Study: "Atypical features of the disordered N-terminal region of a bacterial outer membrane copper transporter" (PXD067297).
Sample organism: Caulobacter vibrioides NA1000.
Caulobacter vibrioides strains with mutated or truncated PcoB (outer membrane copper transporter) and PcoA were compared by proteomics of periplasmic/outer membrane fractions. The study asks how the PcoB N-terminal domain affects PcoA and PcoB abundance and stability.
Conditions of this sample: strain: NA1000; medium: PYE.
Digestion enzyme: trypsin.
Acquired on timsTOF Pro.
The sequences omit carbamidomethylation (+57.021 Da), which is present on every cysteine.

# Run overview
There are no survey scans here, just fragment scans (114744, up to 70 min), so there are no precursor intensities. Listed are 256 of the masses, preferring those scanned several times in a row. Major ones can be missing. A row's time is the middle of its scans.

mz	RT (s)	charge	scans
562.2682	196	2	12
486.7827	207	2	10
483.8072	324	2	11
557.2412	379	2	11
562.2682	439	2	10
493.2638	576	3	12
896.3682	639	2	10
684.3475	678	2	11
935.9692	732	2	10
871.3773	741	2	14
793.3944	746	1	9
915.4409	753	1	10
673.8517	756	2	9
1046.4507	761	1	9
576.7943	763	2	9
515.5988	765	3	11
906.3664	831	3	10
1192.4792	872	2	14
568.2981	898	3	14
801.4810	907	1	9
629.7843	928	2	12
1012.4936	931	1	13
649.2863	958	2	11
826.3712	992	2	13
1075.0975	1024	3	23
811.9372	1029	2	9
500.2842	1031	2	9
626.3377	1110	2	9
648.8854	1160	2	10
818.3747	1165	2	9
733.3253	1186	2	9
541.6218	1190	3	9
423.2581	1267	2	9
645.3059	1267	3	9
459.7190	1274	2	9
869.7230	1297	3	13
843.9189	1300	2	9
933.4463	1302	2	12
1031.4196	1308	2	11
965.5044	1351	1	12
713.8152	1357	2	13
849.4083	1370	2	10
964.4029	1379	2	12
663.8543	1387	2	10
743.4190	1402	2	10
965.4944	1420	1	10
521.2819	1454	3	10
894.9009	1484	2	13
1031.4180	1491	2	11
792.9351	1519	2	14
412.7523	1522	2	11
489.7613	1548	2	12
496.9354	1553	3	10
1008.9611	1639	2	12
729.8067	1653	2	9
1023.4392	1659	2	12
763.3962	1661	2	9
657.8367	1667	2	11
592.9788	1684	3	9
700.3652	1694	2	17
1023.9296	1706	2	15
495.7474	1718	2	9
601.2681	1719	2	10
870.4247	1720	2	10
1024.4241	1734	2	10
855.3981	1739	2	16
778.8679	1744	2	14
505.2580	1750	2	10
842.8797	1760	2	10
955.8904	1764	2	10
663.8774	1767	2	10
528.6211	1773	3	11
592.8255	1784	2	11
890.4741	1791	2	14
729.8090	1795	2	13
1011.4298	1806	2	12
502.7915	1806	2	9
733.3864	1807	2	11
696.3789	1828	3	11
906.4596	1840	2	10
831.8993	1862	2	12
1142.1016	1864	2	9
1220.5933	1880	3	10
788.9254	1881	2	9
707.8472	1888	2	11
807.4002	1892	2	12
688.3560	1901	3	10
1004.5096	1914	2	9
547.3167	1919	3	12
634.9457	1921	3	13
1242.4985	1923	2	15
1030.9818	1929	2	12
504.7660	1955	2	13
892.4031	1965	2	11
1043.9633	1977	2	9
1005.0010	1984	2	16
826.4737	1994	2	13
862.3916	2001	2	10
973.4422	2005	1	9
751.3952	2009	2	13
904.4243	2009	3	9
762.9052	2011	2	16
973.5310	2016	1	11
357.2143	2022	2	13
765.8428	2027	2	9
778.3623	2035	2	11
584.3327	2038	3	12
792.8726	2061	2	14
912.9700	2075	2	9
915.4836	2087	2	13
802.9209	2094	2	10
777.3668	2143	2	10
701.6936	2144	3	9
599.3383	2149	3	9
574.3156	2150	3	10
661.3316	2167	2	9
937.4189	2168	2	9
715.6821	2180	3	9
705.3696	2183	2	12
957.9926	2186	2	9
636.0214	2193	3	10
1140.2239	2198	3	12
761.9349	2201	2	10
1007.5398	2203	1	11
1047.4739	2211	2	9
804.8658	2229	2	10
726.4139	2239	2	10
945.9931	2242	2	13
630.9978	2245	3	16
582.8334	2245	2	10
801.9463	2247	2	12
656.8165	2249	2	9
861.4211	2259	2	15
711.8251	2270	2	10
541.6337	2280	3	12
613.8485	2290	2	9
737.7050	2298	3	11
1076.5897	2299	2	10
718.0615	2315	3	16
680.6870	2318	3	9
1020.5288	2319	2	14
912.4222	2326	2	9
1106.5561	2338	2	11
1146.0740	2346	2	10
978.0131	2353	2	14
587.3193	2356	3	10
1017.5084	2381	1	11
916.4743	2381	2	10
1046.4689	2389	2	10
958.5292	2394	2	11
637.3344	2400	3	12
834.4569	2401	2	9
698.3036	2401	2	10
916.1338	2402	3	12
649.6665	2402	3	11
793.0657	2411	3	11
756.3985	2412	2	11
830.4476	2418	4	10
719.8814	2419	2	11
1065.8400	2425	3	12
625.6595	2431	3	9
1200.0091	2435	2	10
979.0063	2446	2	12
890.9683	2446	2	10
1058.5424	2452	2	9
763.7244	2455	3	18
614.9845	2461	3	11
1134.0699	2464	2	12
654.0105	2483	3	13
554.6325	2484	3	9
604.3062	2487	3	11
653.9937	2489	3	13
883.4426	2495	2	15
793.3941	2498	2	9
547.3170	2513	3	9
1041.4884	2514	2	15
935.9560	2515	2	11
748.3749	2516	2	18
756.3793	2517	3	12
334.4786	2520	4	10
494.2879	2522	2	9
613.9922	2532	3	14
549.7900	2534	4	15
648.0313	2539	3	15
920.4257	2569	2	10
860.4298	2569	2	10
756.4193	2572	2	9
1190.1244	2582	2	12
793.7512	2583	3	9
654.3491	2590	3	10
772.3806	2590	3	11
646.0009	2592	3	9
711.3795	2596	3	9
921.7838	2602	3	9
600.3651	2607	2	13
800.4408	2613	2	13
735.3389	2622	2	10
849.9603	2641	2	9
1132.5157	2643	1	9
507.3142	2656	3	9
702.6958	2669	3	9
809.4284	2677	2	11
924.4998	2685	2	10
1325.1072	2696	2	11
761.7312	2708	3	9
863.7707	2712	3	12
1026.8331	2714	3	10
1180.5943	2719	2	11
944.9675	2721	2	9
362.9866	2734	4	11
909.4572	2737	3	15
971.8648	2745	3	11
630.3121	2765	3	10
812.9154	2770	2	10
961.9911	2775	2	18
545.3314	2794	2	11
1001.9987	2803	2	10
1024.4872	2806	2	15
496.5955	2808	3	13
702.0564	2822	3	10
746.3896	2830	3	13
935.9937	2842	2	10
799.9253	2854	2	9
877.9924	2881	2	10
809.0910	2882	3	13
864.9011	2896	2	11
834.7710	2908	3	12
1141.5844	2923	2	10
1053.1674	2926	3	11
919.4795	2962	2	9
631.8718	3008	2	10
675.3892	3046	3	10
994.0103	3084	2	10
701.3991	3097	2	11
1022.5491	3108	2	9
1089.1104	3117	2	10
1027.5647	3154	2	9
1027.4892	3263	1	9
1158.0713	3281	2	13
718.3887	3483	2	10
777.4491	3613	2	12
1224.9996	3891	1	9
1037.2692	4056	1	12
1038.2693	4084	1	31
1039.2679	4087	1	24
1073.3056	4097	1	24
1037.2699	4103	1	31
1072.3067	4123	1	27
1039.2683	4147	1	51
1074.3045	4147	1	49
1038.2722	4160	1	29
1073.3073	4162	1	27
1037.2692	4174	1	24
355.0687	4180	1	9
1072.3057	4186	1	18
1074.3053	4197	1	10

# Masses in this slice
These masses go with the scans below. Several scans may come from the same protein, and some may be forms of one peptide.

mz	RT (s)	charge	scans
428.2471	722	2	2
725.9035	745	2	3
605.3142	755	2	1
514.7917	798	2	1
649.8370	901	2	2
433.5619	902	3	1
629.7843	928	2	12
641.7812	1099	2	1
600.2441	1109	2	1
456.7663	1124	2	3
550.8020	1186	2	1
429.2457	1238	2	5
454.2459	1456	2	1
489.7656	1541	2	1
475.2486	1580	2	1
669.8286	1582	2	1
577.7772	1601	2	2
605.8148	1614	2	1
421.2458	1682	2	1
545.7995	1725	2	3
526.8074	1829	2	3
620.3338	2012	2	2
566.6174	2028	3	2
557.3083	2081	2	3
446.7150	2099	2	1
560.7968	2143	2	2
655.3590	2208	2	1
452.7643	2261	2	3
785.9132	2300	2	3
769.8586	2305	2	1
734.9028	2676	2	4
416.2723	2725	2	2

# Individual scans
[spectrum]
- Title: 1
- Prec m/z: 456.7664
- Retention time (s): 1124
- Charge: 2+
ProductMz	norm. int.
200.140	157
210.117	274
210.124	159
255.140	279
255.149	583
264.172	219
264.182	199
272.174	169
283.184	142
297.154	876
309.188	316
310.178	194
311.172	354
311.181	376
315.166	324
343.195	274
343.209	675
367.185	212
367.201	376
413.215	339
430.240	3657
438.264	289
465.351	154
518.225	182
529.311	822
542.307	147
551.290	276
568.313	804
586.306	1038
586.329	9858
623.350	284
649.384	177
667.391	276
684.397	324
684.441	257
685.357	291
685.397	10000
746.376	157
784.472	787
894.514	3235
Best candidate: QVVGVSAPR
How sure: secure, 99%
Peak identities: 272.174 (y2), 343.209 (y3), 430.240 (y4), 529.311 (y5), 586.329 (y6), 685.397 (y7), 784.472 (y8), 255.149 (y2-NH3), 413.215 (y4-NH3), 568.313 (y6-H2O), 667.391 (y7-H2O), 210.124 (b2-H2O), 309.188 (b3-H2O), 310.178 (b3-NH3), 367.201 (b4-NH3), 623.350 (b7-H2O), 200.140 (a2), 315.166 (GVSA internal), 343.195 (VGVS internal)

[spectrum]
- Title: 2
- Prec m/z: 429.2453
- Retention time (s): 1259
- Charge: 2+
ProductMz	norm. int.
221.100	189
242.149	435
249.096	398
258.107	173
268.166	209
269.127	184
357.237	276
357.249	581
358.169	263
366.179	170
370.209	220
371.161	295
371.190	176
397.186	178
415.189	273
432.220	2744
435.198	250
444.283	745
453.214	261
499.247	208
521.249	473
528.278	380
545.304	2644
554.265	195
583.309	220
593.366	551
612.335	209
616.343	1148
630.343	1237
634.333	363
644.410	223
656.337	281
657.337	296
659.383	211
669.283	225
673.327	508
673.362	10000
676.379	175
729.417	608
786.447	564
Best candidate: ALGALGAER
How sure: secure, 99%
Peak identities: 432.220 (y4), 545.304 (y5), 616.343 (y6), 673.362 (y7), 786.447 (y8), 242.149 (b3), 358.169 (y3-NH3), 415.189 (y4-NH3), 528.278 (y5-NH3), 656.337 (y7-NH3), 258.107 (GAE internal), 371.190 (LGAE internal)

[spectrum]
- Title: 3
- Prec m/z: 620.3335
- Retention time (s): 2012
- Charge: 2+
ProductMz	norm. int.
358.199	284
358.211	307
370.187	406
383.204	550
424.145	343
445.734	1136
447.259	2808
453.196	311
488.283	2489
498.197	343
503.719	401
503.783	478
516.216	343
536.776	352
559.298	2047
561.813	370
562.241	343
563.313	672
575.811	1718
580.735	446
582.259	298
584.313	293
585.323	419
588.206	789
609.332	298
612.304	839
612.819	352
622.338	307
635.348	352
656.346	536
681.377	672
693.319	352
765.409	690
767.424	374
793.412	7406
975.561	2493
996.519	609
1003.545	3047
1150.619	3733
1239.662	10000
Best candidate: SRPFAPHPLFA
How sure: secure, 99%
Peak identities: 447.259 (y4), 584.313 (y5), 681.377 (y6), 996.519 (y9), 559.298 (b5), 656.346 (b6), 793.412 (b7), 445.734 (b8++), 1003.545 (b9), 1150.619 (b10), 575.811 (b10++), 765.409 (a7), 1239.662 (precursor), 358.211 (PLF internal)

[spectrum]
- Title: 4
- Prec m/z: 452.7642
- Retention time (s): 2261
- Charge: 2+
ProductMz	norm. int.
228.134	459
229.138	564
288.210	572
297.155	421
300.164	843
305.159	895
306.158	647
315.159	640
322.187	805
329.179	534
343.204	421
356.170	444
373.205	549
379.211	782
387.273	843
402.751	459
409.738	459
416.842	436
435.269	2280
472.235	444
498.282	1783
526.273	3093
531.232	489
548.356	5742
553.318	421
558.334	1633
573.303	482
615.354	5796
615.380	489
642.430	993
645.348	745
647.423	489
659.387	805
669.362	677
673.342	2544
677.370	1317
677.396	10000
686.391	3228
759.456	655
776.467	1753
Best candidate: GAVEIIFR
How sure: secure, 99%
Peak identities: 322.187 (y2), 435.269 (y3), 548.356 (y4), 677.396 (y5), 776.467 (y6), 228.134 (b3), 305.159 (y2-NH3), 659.387 (y5-H2O)
Likely co-fragmented peptide: HALGFFAGGNVIR [z=3] - 387.273 (y3), 526.273 (b5), 558.334 (y5), 615.354 (y6), 673.342 (b6), 686.391 (y7)

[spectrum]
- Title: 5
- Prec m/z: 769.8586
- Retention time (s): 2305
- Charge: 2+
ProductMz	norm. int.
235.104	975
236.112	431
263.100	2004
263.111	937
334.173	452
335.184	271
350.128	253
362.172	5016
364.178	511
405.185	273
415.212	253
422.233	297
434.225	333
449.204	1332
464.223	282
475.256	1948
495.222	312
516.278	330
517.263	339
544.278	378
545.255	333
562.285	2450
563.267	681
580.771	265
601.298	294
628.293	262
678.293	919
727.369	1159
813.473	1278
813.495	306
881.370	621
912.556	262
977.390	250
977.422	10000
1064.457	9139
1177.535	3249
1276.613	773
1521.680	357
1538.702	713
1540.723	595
Best candidate: DFVLSPAMDETGEK
How sure: secure, 99%
Peak identities: 434.225 (y4), 563.267 (y5), 678.293 (y6), 977.422 (y9), 1064.457 (y10), 1177.535 (y11), 1276.613 (y12), 263.100 (b2), 362.172 (b3), 475.256 (b4), 562.285 (b5), 545.255 (y5-H2O), 544.278 (b5-H2O), 235.104 (a2), 334.173 (a3), 1538.702 (precursor)

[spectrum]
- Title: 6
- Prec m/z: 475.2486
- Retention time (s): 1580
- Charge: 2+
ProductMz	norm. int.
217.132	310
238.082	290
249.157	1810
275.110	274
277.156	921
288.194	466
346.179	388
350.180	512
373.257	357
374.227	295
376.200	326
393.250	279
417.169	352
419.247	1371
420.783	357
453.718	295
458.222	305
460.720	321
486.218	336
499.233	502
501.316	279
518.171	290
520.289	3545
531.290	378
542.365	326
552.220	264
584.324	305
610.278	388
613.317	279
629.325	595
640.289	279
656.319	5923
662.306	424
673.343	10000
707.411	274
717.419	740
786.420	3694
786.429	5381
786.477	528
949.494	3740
Best candidate: YLH(ox)TMIR
How sure: uncertain, 55%
Other contenders: YLHTM(ox)IR (outside chance, 20%)
The fragments leave the site open.
Peak identities (best match): 419.247 (y3), 520.289 (y4), 673.343 (y5), 786.429 (y6), 277.156 (b2), 662.306 (b5), 656.319 (y5-NH3), 249.157 (a2), 949.494 (precursor), 346.179 (TMI internal), 499.233 (LH(ox)TM internal)

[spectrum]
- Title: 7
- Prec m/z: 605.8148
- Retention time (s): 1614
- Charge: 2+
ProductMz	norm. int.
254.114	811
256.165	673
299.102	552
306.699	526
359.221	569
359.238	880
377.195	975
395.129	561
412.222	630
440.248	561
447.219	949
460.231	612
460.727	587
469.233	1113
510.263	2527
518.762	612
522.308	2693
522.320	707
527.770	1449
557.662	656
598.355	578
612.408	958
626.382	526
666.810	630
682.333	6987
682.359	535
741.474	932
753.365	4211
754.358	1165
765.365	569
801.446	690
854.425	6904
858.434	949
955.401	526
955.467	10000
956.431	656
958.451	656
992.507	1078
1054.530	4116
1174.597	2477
Best candidate: GVVTTACYIAR
How sure: secure, 99%
Peak identities: 359.238 (y3), 522.308 (y4), 682.333 (y5), 753.365 (y6), 377.195 (y6++), 854.425 (y7), 955.467 (y8), 1054.530 (y9), 527.770 (y9++), 256.165 (b3), 469.233 (y8-H2O++), 518.762 (y9-H2O++), 440.248 (b5-H2O)

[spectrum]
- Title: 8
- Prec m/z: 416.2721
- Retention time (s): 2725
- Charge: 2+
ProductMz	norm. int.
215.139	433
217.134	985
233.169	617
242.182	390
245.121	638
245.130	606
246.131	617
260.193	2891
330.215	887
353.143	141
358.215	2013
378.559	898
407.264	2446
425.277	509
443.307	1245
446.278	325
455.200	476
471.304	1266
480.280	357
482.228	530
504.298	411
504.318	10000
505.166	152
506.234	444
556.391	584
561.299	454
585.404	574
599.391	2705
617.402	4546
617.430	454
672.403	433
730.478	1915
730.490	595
Best candidate: TLLPFIK
How sure: secure, 99%
Peak identities: 260.193 (y2), 407.264 (y3), 504.318 (y4), 617.402 (y5), 730.490 (y6), 215.139 (b2), 425.277 (b4), 217.134 (PF-CO internal), 245.130 (PF internal), 358.215 (LPF internal)

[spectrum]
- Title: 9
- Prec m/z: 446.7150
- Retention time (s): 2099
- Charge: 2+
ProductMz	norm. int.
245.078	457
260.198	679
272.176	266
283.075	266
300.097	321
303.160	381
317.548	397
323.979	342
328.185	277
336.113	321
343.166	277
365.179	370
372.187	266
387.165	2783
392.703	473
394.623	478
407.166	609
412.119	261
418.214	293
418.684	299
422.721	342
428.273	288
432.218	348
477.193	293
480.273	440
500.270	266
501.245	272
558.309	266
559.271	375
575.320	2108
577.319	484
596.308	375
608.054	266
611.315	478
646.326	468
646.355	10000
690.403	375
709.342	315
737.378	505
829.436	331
Best candidate: DMAEWIK
How sure: favoured, 75%
Peak identities: 260.198 (y2), 575.320 (y4), 646.355 (y5), 300.097 (b3-H2O), 387.165 (AEW internal)

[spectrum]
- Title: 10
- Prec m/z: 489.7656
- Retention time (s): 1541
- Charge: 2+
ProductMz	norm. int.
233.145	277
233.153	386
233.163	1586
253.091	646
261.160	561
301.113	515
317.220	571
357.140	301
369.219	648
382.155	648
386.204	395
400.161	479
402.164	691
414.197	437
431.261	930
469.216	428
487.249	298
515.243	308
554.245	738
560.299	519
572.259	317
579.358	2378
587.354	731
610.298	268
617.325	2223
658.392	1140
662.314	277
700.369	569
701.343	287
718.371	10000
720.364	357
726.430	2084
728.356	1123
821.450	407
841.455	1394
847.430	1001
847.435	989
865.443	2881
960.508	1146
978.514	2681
Best candidate: LFTGENLGK
How sure: secure, 99%
Peak identities: 317.220 (y3), 431.261 (y4), 560.299 (y5), 617.325 (y6), 718.371 (y7), 865.443 (y8), 261.160 (b2), 662.314 (b6), 700.369 (y7-H2O), 701.343 (y7-NH3), 847.430 (y8-H2O), 233.163 (a2), 301.113 (GEN internal), 402.164 (TGEN internal), 414.197 (GENL internal)
Likely co-fragmented peptide: HDFPLPPR [z=2] - 253.091 (b2), 400.161 (b3), 579.358 (y5), 610.298 (b5), 726.430 (y6), 841.455 (y7)

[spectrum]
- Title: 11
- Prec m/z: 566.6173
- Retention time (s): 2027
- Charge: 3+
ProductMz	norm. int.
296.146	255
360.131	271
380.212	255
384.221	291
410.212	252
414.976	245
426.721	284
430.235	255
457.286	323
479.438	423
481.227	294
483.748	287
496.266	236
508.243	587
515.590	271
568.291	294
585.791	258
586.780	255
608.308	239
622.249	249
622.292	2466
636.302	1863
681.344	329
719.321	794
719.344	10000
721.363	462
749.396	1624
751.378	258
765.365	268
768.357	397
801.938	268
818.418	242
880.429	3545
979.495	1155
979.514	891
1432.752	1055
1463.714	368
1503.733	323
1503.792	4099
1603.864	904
Best candidate: LENAHAIMVPGGFGER
How sure: probable, 90%
Peak identities: 508.243 (y4), 622.292 (y6), 719.344 (y7), 818.418 (y8), 636.302 (b6), 749.396 (b7), 880.429 (b8), 979.495 (b9), 608.308 (a6)

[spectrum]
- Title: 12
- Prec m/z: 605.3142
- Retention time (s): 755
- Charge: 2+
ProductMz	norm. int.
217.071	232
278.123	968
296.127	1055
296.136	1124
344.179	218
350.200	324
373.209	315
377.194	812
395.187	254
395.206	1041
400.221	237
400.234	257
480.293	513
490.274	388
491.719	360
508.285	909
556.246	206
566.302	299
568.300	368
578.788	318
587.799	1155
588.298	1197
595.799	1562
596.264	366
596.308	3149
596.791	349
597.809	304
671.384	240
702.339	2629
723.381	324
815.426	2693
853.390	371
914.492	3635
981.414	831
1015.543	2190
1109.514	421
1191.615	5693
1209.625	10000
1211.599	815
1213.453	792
Best candidate: GHTVIGSAGGPEK
How sure: secure, 99%
Peak identities: 373.209 (y3), 702.339 (y8), 815.426 (y9), 914.492 (y10), 1015.543 (y11), 296.136 (b3), 395.206 (b4), 508.285 (b5), 723.381 (b8), 568.300 (y12-NH3++), 278.123 (b3-H2O), 377.194 (b4-H2O), 490.274 (b5-H2O), 480.293 (a5), 596.308 (precursor-H2O++), 1209.625 (precursor)

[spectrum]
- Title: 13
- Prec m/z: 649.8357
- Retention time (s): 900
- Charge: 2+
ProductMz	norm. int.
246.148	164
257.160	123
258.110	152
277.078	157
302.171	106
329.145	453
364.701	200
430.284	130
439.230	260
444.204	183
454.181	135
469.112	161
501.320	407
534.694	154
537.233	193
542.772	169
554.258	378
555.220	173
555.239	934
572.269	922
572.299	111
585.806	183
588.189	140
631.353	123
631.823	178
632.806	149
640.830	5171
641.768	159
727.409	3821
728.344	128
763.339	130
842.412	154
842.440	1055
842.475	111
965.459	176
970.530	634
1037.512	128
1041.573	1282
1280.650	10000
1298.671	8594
Best candidate: QEAKDPEALAAR
How sure: secure, 99%
Peak identities: 430.284 (y4), 501.320 (y5), 727.409 (y7), 842.440 (y8), 970.530 (y9), 1041.573 (y10), 585.806 (y11++), 258.110 (b2), 329.145 (b3), 572.269 (b5), 439.230 (b4-H2O), 554.258 (b5-H2O), 555.239 (b5-NH3), 965.459 (b9-NH3), 640.830 (precursor-H2O++), 1298.671 (precursor)

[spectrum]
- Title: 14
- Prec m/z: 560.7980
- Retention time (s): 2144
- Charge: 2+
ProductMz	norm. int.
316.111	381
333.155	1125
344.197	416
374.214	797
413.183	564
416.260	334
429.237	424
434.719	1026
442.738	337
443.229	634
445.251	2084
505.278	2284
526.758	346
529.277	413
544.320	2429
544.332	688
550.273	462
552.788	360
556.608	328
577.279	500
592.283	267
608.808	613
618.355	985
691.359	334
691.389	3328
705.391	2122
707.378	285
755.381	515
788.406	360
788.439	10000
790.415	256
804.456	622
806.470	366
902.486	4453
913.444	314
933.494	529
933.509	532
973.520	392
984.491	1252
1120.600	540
Best candidate: FANPFVAAQR
How sure: secure, 99%
Peak identities: 374.214 (y3), 445.251 (y4), 544.320 (y5), 691.389 (y6), 788.439 (y7), 902.486 (y8), 973.520 (y9), 333.155 (b3), 577.279 (b5), 443.229 (y8-NH3++), 413.183 (b4-NH3), 344.197 (PFV internal)
Likely co-fragmented peptide: GEEVSIPGFGK [z=2] - 316.111 (b3), 505.278 (y5), 705.391 (y7), 804.456 (y8), 933.509 (y9)

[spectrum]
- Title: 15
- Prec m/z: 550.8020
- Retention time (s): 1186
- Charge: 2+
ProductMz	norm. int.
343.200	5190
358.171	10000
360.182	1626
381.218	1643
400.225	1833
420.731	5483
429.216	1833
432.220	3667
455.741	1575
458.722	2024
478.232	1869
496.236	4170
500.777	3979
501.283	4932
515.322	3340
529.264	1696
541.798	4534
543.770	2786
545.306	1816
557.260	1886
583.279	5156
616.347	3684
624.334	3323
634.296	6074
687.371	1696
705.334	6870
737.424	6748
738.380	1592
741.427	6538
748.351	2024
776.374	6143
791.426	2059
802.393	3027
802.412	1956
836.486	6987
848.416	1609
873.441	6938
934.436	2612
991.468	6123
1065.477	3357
Best candidate: YTVLKDAYK
How sure: secure, 99%
Peak identities: 381.218 (y3), 496.236 (y4), 624.334 (y5), 737.424 (y6), 836.486 (y7), 791.426 (b7), 478.232 (y4-H2O), 541.798 (precursor-H2O++)

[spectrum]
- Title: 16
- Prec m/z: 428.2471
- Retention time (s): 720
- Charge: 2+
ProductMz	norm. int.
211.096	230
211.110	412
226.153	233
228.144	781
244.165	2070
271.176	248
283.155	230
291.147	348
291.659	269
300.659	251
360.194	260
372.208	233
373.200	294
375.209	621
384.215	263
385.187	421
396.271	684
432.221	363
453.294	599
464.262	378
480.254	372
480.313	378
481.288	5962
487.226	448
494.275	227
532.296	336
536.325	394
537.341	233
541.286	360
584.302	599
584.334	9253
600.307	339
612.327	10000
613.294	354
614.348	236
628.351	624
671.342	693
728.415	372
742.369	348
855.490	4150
Best candidate: ARPVGMPK
How sure: secure, 98%
Peak identities: 244.165 (y2), 375.209 (y3), 432.221 (y4), 628.351 (y6), 228.144 (b2), 481.288 (b5), 612.327 (b6), 226.153 (y2-H2O), 384.215 (y7-NH3++), 464.262 (b5-NH3), 453.294 (a5), 584.334 (a6), 855.490 (precursor), 385.187 (PVGM internal)

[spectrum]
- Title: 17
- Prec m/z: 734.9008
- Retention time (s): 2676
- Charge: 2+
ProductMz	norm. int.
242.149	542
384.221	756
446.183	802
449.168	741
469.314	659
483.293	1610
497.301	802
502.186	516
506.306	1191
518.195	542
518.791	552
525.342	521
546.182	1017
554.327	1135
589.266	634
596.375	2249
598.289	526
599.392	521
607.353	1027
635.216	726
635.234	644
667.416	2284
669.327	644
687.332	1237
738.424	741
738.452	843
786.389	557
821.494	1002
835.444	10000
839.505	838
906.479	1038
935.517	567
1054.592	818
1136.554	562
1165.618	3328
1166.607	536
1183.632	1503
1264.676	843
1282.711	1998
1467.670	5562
Best candidate: AALAGLVAATNTEVPA
How sure: secure, 99%
Peak identities: 384.221 (b5), 497.301 (b6), 596.375 (b7), 667.416 (b8), 738.452 (b9), 839.505 (b10), 1054.592 (b12), 1183.632 (b13), 1282.711 (b14), 821.494 (b10-H2O), 935.517 (b11-H2O), 1165.618 (b13-H2O), 1166.607 (b13-NH3), 1264.676 (b14-H2O), 469.314 (a6), 242.149 (LAG internal)
Likely co-fragmented peptide: FGEDDAPMTAFIR [z=2] - 449.168 (b4), 506.306 (y4), 607.353 (y5), 635.234 (b6)

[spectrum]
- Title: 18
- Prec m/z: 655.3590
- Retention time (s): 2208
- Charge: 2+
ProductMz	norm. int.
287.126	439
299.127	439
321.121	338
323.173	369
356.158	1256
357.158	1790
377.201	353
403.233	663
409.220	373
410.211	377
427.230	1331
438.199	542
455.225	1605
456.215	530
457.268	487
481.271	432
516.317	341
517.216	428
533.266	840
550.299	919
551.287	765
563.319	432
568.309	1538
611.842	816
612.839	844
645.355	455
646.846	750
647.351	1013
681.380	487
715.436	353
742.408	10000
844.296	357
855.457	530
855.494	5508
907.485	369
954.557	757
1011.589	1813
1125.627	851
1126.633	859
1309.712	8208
Best candidate: SPNGVLPEIVER
How sure: secure, 99%
Peak identities: 403.233 (y3), 516.317 (y4), 645.355 (y5), 742.408 (y6), 855.494 (y7), 954.557 (y8), 1011.589 (y9), 1125.627 (y10), 563.319 (y10++), 611.842 (y11++), 356.158 (b4), 455.225 (b5), 568.309 (b6), 907.485 (b9), 438.199 (b5-NH3), 550.299 (b6-H2O), 551.287 (b6-NH3), 647.351 (b7-H2O), 427.230 (a5), 646.846 (precursor-NH3++), 1309.712 (precursor), 1126.633 (y10 iso1)

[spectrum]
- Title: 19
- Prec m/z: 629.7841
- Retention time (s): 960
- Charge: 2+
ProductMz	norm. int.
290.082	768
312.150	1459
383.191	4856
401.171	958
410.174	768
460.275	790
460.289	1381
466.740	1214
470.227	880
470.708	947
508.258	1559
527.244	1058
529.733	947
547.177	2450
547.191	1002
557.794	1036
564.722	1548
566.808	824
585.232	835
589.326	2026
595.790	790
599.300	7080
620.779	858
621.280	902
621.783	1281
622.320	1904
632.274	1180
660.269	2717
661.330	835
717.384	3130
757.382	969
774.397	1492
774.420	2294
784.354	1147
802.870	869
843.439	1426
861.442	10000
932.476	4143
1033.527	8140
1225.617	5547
Best candidate: CEQEIPPEEK
How sure: probable, 90%
Peak identities: 599.300 (y5), 290.082 (b2), 547.177 (b4), 660.269 (b5), 632.274 (a5), 620.779 (precursor-H2O++), 621.280 (precursor-NH3++), 621.783 (precursor-NH3++ iso1)

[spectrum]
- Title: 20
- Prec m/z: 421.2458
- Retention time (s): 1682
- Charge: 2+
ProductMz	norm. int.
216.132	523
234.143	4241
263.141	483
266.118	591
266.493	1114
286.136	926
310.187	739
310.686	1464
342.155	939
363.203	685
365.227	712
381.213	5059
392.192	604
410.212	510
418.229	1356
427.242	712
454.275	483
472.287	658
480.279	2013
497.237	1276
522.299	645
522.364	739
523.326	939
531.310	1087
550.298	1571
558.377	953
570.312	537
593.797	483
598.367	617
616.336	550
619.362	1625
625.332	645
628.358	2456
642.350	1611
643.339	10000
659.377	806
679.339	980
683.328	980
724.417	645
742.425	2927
Best candidate: VVYVFSK
How sure: secure, 99%
Peak identities: 234.143 (y2), 381.213 (y3), 480.279 (y4), 643.339 (y5), 742.425 (y6), 216.132 (y2-H2O), 363.203 (y3-H2O), 625.332 (y5-H2O), 497.237 (YVFS internal)

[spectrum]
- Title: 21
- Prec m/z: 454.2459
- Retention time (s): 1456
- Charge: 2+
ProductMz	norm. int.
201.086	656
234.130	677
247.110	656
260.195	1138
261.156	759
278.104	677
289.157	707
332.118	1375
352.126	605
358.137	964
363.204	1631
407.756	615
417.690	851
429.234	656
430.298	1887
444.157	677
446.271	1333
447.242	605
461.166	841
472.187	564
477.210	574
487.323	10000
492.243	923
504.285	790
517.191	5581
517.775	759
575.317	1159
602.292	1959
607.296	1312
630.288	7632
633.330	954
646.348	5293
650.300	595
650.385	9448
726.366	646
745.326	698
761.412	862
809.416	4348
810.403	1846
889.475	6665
Best candidate: QEYGGLIK
How sure: secure, 98%
Peak identities: 260.195 (y2), 430.298 (y4), 487.323 (y5), 650.385 (y6), 761.412 (y7-H2O), 461.166 (b4-NH3), 630.288 (b6-H2O)

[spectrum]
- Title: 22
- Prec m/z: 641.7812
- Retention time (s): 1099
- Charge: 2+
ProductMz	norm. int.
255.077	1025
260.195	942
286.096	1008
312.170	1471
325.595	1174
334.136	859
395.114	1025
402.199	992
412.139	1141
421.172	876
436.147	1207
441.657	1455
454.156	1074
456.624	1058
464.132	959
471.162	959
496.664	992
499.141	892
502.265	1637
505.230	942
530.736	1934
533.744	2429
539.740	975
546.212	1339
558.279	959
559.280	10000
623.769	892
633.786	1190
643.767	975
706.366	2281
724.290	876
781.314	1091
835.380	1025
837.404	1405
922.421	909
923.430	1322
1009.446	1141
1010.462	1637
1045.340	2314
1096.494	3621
Best candidate: DASSSEFGPTER
How sure: secure, 99%
Peak identities: 502.265 (y4), 559.280 (y5), 835.380 (y7), 922.421 (y8), 1009.446 (y9), 505.230 (y9++), 1096.494 (y10), 724.290 (b7), 781.314 (b8), 539.740 (y10-H2O++), 334.136 (EFG internal), 421.172 (SEFG internal)

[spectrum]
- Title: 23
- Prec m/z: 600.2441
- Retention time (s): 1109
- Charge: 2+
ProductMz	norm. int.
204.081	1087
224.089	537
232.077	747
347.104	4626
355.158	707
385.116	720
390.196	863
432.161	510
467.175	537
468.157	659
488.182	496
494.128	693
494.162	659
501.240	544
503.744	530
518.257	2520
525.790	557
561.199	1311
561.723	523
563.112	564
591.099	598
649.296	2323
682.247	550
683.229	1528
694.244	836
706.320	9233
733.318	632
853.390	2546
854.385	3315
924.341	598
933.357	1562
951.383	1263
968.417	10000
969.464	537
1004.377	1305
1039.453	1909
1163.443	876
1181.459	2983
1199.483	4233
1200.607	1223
Best candidate: CADFGMQDQK
How sure: secure, 99%
Peak identities: 390.196 (y3), 518.257 (y4), 649.296 (y5), 706.320 (y6), 853.390 (y7), 968.417 (y8), 1039.453 (y9), 232.077 (b2), 347.104 (b3), 951.383 (y8-NH3), 204.081 (a2), 1199.483 (precursor)

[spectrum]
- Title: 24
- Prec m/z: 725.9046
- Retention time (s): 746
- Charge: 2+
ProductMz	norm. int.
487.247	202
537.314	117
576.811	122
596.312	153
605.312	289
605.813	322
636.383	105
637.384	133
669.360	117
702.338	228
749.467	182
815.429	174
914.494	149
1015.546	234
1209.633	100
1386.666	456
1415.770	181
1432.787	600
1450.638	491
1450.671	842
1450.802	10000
Compared with scan 12, the neutral mass is about 241.18 Da heavier. Shared peaks include that scan's y8, y9, y10 and y11. Moved by the same mass: that scan's b3 to 537.314 (b5 here), b4 to 636.383 (b6 here), b5 to 749.467 (b7 here).
Best candidate: LKGHTVIGSAGGPEK
How sure: probable, 90%
Peak identities: 487.247 (y5), 702.338 (y8), 815.429 (y9), 914.494 (y10), 1015.546 (y11), 576.811 (y12++), 1209.633 (y13), 605.312 (y13++), 669.360 (y14++), 537.314 (b5), 636.383 (b6), 749.467 (b7), 596.312 (y13-H2O++), 1450.802 (precursor), 605.813 (y13++ iso1)

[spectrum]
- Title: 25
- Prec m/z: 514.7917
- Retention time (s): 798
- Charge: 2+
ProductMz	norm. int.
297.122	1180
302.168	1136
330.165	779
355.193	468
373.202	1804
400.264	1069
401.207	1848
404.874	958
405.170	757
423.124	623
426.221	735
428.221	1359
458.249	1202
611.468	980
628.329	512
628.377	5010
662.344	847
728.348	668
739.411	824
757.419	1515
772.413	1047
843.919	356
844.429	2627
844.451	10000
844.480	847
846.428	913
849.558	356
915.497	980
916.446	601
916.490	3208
Best candidate: IASELDKPR
How sure: secure, 99%
Peak identities: 400.264 (y3), 628.377 (y5), 844.451 (y7), 915.497 (y8), 458.249 (y8++), 401.207 (b4), 757.419 (b7), 739.411 (b7-H2O), 330.165 (SEL internal)

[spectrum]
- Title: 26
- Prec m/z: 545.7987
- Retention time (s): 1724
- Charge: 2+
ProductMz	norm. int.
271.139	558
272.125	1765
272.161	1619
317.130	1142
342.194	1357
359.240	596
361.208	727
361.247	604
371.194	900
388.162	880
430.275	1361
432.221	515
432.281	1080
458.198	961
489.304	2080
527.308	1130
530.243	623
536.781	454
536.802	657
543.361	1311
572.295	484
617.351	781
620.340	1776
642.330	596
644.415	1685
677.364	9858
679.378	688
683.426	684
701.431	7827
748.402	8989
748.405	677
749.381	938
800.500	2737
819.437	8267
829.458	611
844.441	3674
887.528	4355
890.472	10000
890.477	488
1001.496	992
Best candidate: SLAAAGMGAITK
How sure: secure, 99%
Peak identities: 361.247 (y3), 432.281 (y4), 489.304 (y5), 620.340 (y6), 677.364 (y7), 748.402 (y8), 819.437 (y9), 890.477 (y10), 272.161 (b3), 271.139 (AAAG internal), 317.130 (AGMG internal)
Likely co-fragmented peptide: TTSVGTLAIAR [z=2] - 359.240 (y3), 430.275 (y4), 543.361 (y5), 701.431 (y7), 800.500 (y8), 887.528 (y9)

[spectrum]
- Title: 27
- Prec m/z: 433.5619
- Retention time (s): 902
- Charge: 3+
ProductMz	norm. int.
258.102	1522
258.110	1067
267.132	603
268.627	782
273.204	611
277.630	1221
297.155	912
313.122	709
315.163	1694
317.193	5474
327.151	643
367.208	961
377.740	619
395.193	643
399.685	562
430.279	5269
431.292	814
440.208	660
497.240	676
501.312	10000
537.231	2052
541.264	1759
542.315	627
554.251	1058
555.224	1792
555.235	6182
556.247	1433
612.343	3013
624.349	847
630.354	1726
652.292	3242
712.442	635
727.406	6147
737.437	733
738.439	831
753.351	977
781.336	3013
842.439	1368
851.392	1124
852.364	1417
Same neutral mass as scan 13, at another charge and at about the same time. Recurring here: scan 13's b2, y4, y5, y7 and y8.
Best candidate: QEAKDPEALAAR
How sure: secure, 99%
Peak identities: 317.193 (y3), 430.279 (y4), 501.312 (y5), 630.354 (y6), 727.406 (y7), 842.439 (y8), 258.110 (b2), 399.685 (b7++), 612.343 (y6-H2O), 440.208 (b4-NH3), 554.251 (b5-H2O), 555.235 (b5-NH3), 277.630 (b5-H2O++), 652.292 (b6-NH3), 781.336 (b7-NH3), 851.392 (b8-H2O), 852.364 (b8-NH3), 315.163 (AKD internal)

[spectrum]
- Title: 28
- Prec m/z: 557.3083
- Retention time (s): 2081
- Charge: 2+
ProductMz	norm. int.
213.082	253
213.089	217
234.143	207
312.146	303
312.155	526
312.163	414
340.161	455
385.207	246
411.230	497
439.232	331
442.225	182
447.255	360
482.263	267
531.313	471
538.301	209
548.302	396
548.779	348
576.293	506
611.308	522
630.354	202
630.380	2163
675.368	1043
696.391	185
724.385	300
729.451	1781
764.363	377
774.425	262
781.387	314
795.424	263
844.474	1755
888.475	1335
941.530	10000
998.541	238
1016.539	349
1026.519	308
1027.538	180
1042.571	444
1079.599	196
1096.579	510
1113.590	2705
Best candidate: ATPDVVAELAK
How sure: secure, 99%
Peak identities: 531.313 (y5), 630.380 (y6), 729.451 (y7), 844.474 (y8), 941.530 (y9), 1042.571 (y10), 548.302 (precursor-H2O++), 312.155 (PDV internal), 385.207 (DVVA internal), 482.263 (PDVVA internal)

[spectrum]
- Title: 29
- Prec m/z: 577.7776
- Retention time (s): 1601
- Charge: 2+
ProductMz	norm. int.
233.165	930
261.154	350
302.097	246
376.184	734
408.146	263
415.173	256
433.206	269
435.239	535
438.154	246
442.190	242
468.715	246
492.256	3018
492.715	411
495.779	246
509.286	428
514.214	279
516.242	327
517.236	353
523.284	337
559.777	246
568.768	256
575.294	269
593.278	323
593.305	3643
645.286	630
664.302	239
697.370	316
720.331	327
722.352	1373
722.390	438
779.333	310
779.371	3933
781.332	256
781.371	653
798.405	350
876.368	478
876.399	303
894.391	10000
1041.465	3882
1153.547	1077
Best candidate: LFDGETGPYR
How sure: secure, 99%
Peak identities: 435.239 (y3), 492.256 (y4), 593.305 (y5), 722.352 (y6), 779.371 (y7), 894.391 (y8), 1041.465 (y9), 376.184 (b3), 433.206 (b4), 720.331 (b7), 575.294 (y5-H2O), 876.399 (y8-H2O), 645.286 (b6-H2O), 233.165 (a2), 568.768 (precursor-H2O++), 302.097 (DGE internal)

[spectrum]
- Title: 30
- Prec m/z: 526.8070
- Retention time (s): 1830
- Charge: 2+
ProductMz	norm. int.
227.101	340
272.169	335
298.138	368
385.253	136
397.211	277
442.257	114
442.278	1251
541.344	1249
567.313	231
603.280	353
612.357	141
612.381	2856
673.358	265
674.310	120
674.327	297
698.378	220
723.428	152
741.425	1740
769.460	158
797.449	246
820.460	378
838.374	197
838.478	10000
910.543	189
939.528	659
Best candidate: ITPEAVGLPR
How sure: secure, 99%
Peak identities: 272.169 (y2), 385.253 (y3), 442.278 (y4), 541.344 (y5), 612.381 (y6), 741.425 (y7), 838.478 (y8), 939.528 (y9), 820.460 (y8-H2O), 227.101 (PE internal), 298.138 (PEA internal), 567.313 (PEAVGL internal)

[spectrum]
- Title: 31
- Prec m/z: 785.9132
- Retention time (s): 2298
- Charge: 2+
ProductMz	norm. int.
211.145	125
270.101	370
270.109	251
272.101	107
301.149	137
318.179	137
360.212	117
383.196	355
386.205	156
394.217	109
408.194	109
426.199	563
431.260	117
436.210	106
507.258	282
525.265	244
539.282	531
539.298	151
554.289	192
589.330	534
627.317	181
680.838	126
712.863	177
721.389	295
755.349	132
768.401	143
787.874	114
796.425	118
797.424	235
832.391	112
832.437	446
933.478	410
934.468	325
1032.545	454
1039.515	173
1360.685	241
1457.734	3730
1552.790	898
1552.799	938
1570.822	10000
Best candidate: IPGDGVVTGWGTINGK
How sure: secure, 99%
Peak identities: 318.179 (y3), 431.260 (y4), 589.330 (y6), 832.437 (y8), 933.478 (y9), 1032.545 (y10), 1360.685 (y14), 680.838 (y14++), 1457.734 (y15), 211.145 (b2), 383.196 (b4), 539.282 (b6), 796.425 (b9), 1039.515 (b11), 301.149 (y3-NH3), 721.389 (b8-H2O), 1570.822 (precursor), 270.109 (PGD internal), 386.205 (GTIN internal), 426.199 (PGDGV internal), 525.265 (PGDGVV internal)

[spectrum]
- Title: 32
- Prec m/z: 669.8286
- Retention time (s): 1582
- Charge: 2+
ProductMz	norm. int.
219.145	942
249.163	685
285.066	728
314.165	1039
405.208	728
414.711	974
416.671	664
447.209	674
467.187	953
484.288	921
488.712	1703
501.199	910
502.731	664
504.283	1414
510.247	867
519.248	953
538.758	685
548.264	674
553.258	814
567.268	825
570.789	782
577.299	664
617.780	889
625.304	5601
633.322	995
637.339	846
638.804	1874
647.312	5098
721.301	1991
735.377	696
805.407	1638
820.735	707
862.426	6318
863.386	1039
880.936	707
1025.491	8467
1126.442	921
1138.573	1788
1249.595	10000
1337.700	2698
Best candidate: AEIYGATEISER
How sure: secure, 99%
Peak identities: 504.283 (y4), 633.322 (y5), 805.407 (y7), 862.426 (y8), 1025.491 (y9), 1138.573 (y10), 1249.595 (y11-H2O), 625.304 (y11-H2O++)

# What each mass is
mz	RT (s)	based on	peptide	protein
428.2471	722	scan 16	ARPVGMPK	NAD/NADH-dependent eicosanoid dehydrogenase (A0A0H3C864)
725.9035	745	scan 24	LKGHTVIGSAGGPEK	NAD/NADH-dependent eicosanoid dehydrogenase (A0A0H3C864)
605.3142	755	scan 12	GHTVIGSAGGPEK	NAD/NADH-dependent eicosanoid dehydrogenase (A0A0H3C864)
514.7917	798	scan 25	IASELDKPR	dinB
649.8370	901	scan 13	QEAKDPEALAAR	Propionyl-CoA carboxylase beta chain (A0A0H3CB02)
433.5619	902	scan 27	QEAKDPEALAAR	Propionyl-CoA carboxylase beta chain (A0A0H3CB02)
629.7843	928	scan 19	CEQEIPPEEK	pyrG
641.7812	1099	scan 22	DASSSEFGPTER	pyrG
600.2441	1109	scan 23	CADFGMQDQK	Propionyl-CoA carboxylase beta chain (A0A0H3CB02)
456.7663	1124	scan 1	QVVGVSAPR	trpD
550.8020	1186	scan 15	YTVLKDAYK	pyrG
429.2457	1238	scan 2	ALGALGAER	trpD
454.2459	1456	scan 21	QEYGGLIK	Propionyl-CoA carboxylase beta chain (A0A0H3CB02)
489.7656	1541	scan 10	LFTGENLGK	NAD/NADH-dependent eicosanoid dehydrogenase (A0A0H3C864)
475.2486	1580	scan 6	YLH(ox)TMIR (uncertain)	Lactoylglutathione lyase (A0A0H3C7Y0), if the peptide is right
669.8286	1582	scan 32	AEIYGATEISER	pyrG
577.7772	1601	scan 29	LFDGETGPYR	trpD
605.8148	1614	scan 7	GVVTTACYIAR	dinB
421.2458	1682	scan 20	VVYVFSK	Propionyl-CoA carboxylase beta chain (A0A0H3CB02)
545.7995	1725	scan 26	SLAAAGMGAITK	NAD/NADH-dependent eicosanoid dehydrogenase (A0A0H3C864)
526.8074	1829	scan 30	ITPEAVGLPR	trpD
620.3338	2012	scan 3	SRPFAPHPLFA	pyrG
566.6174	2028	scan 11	LENAHAIMVPGGFGER	pyrG
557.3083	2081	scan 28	ATPDVVAELAK	NAD/NADH-dependent eicosanoid dehydrogenase (A0A0H3C864)
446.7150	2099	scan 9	DMAEWIK (uncertain)	NAD/NADH-dependent eicosanoid dehydrogenase (A0A0H3C864), if the peptide is right
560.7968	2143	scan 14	FANPFVAAQR	Propionyl-CoA carboxylase beta chain (A0A0H3CB02)
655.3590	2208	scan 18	SPNGVLPEIVER	pyrG
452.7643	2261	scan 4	GAVEIIFR	Propionyl-CoA carboxylase beta chain (A0A0H3CB02)
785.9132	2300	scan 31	IPGDGVVTGWGTINGK	Propionyl-CoA carboxylase beta chain (A0A0H3CB02)
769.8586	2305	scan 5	DFVLSPAMDETGEK	pyrG
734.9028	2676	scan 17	AALAGLVAATNTEVPA	trpD
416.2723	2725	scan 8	TLLPFIK	pyrG

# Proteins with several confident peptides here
- Scans 1, 2, 17, 29 and 30: 5 peptides of Anthranilate phosphoribosyltransferase (trpD, B8GWP8). These scans cover residues 192-200, 208-216, 249-258, 279-288 and 326-341 of its 341 residues.
- Scans 3, 5, 8, 11, 15, 18, 19, 22 and 32: 9 peptides of CTP synthase (pyrG, B8GW64). These scans cover residues 124-137, 180-186, 217-226, 304-312, 350-365, 407-418, 462-473, 499-510 and 527-537 of its 550 residues.
- Scans 4, 13, 14, 20, 21, 23, 27 and 31: 7 peptides of Propionyl-CoA carboxylase beta chain (CCNA_02054, A0A0H3CB02). These scans cover residues 59-91, 370-377, 434-453 and 461-470 of its 510 residues.
- Scans 7 and 25: 2 peptides of DNA polymerase IV (dinB, Q9A5I1). These scans cover residues 56-66 and 169-177 of its 403 residues.
- Scans 10, 12, 16, 24, 26 and 28: 6 peptides of NAD/NADH-dependent eicosanoid dehydrogenase (CCNA_02095, A0A0H3C864). These scans cover residues 11-18, 108-119, 176-190, 207-217 and 327-335 of its 341 residues. Scan 9 may belong here too.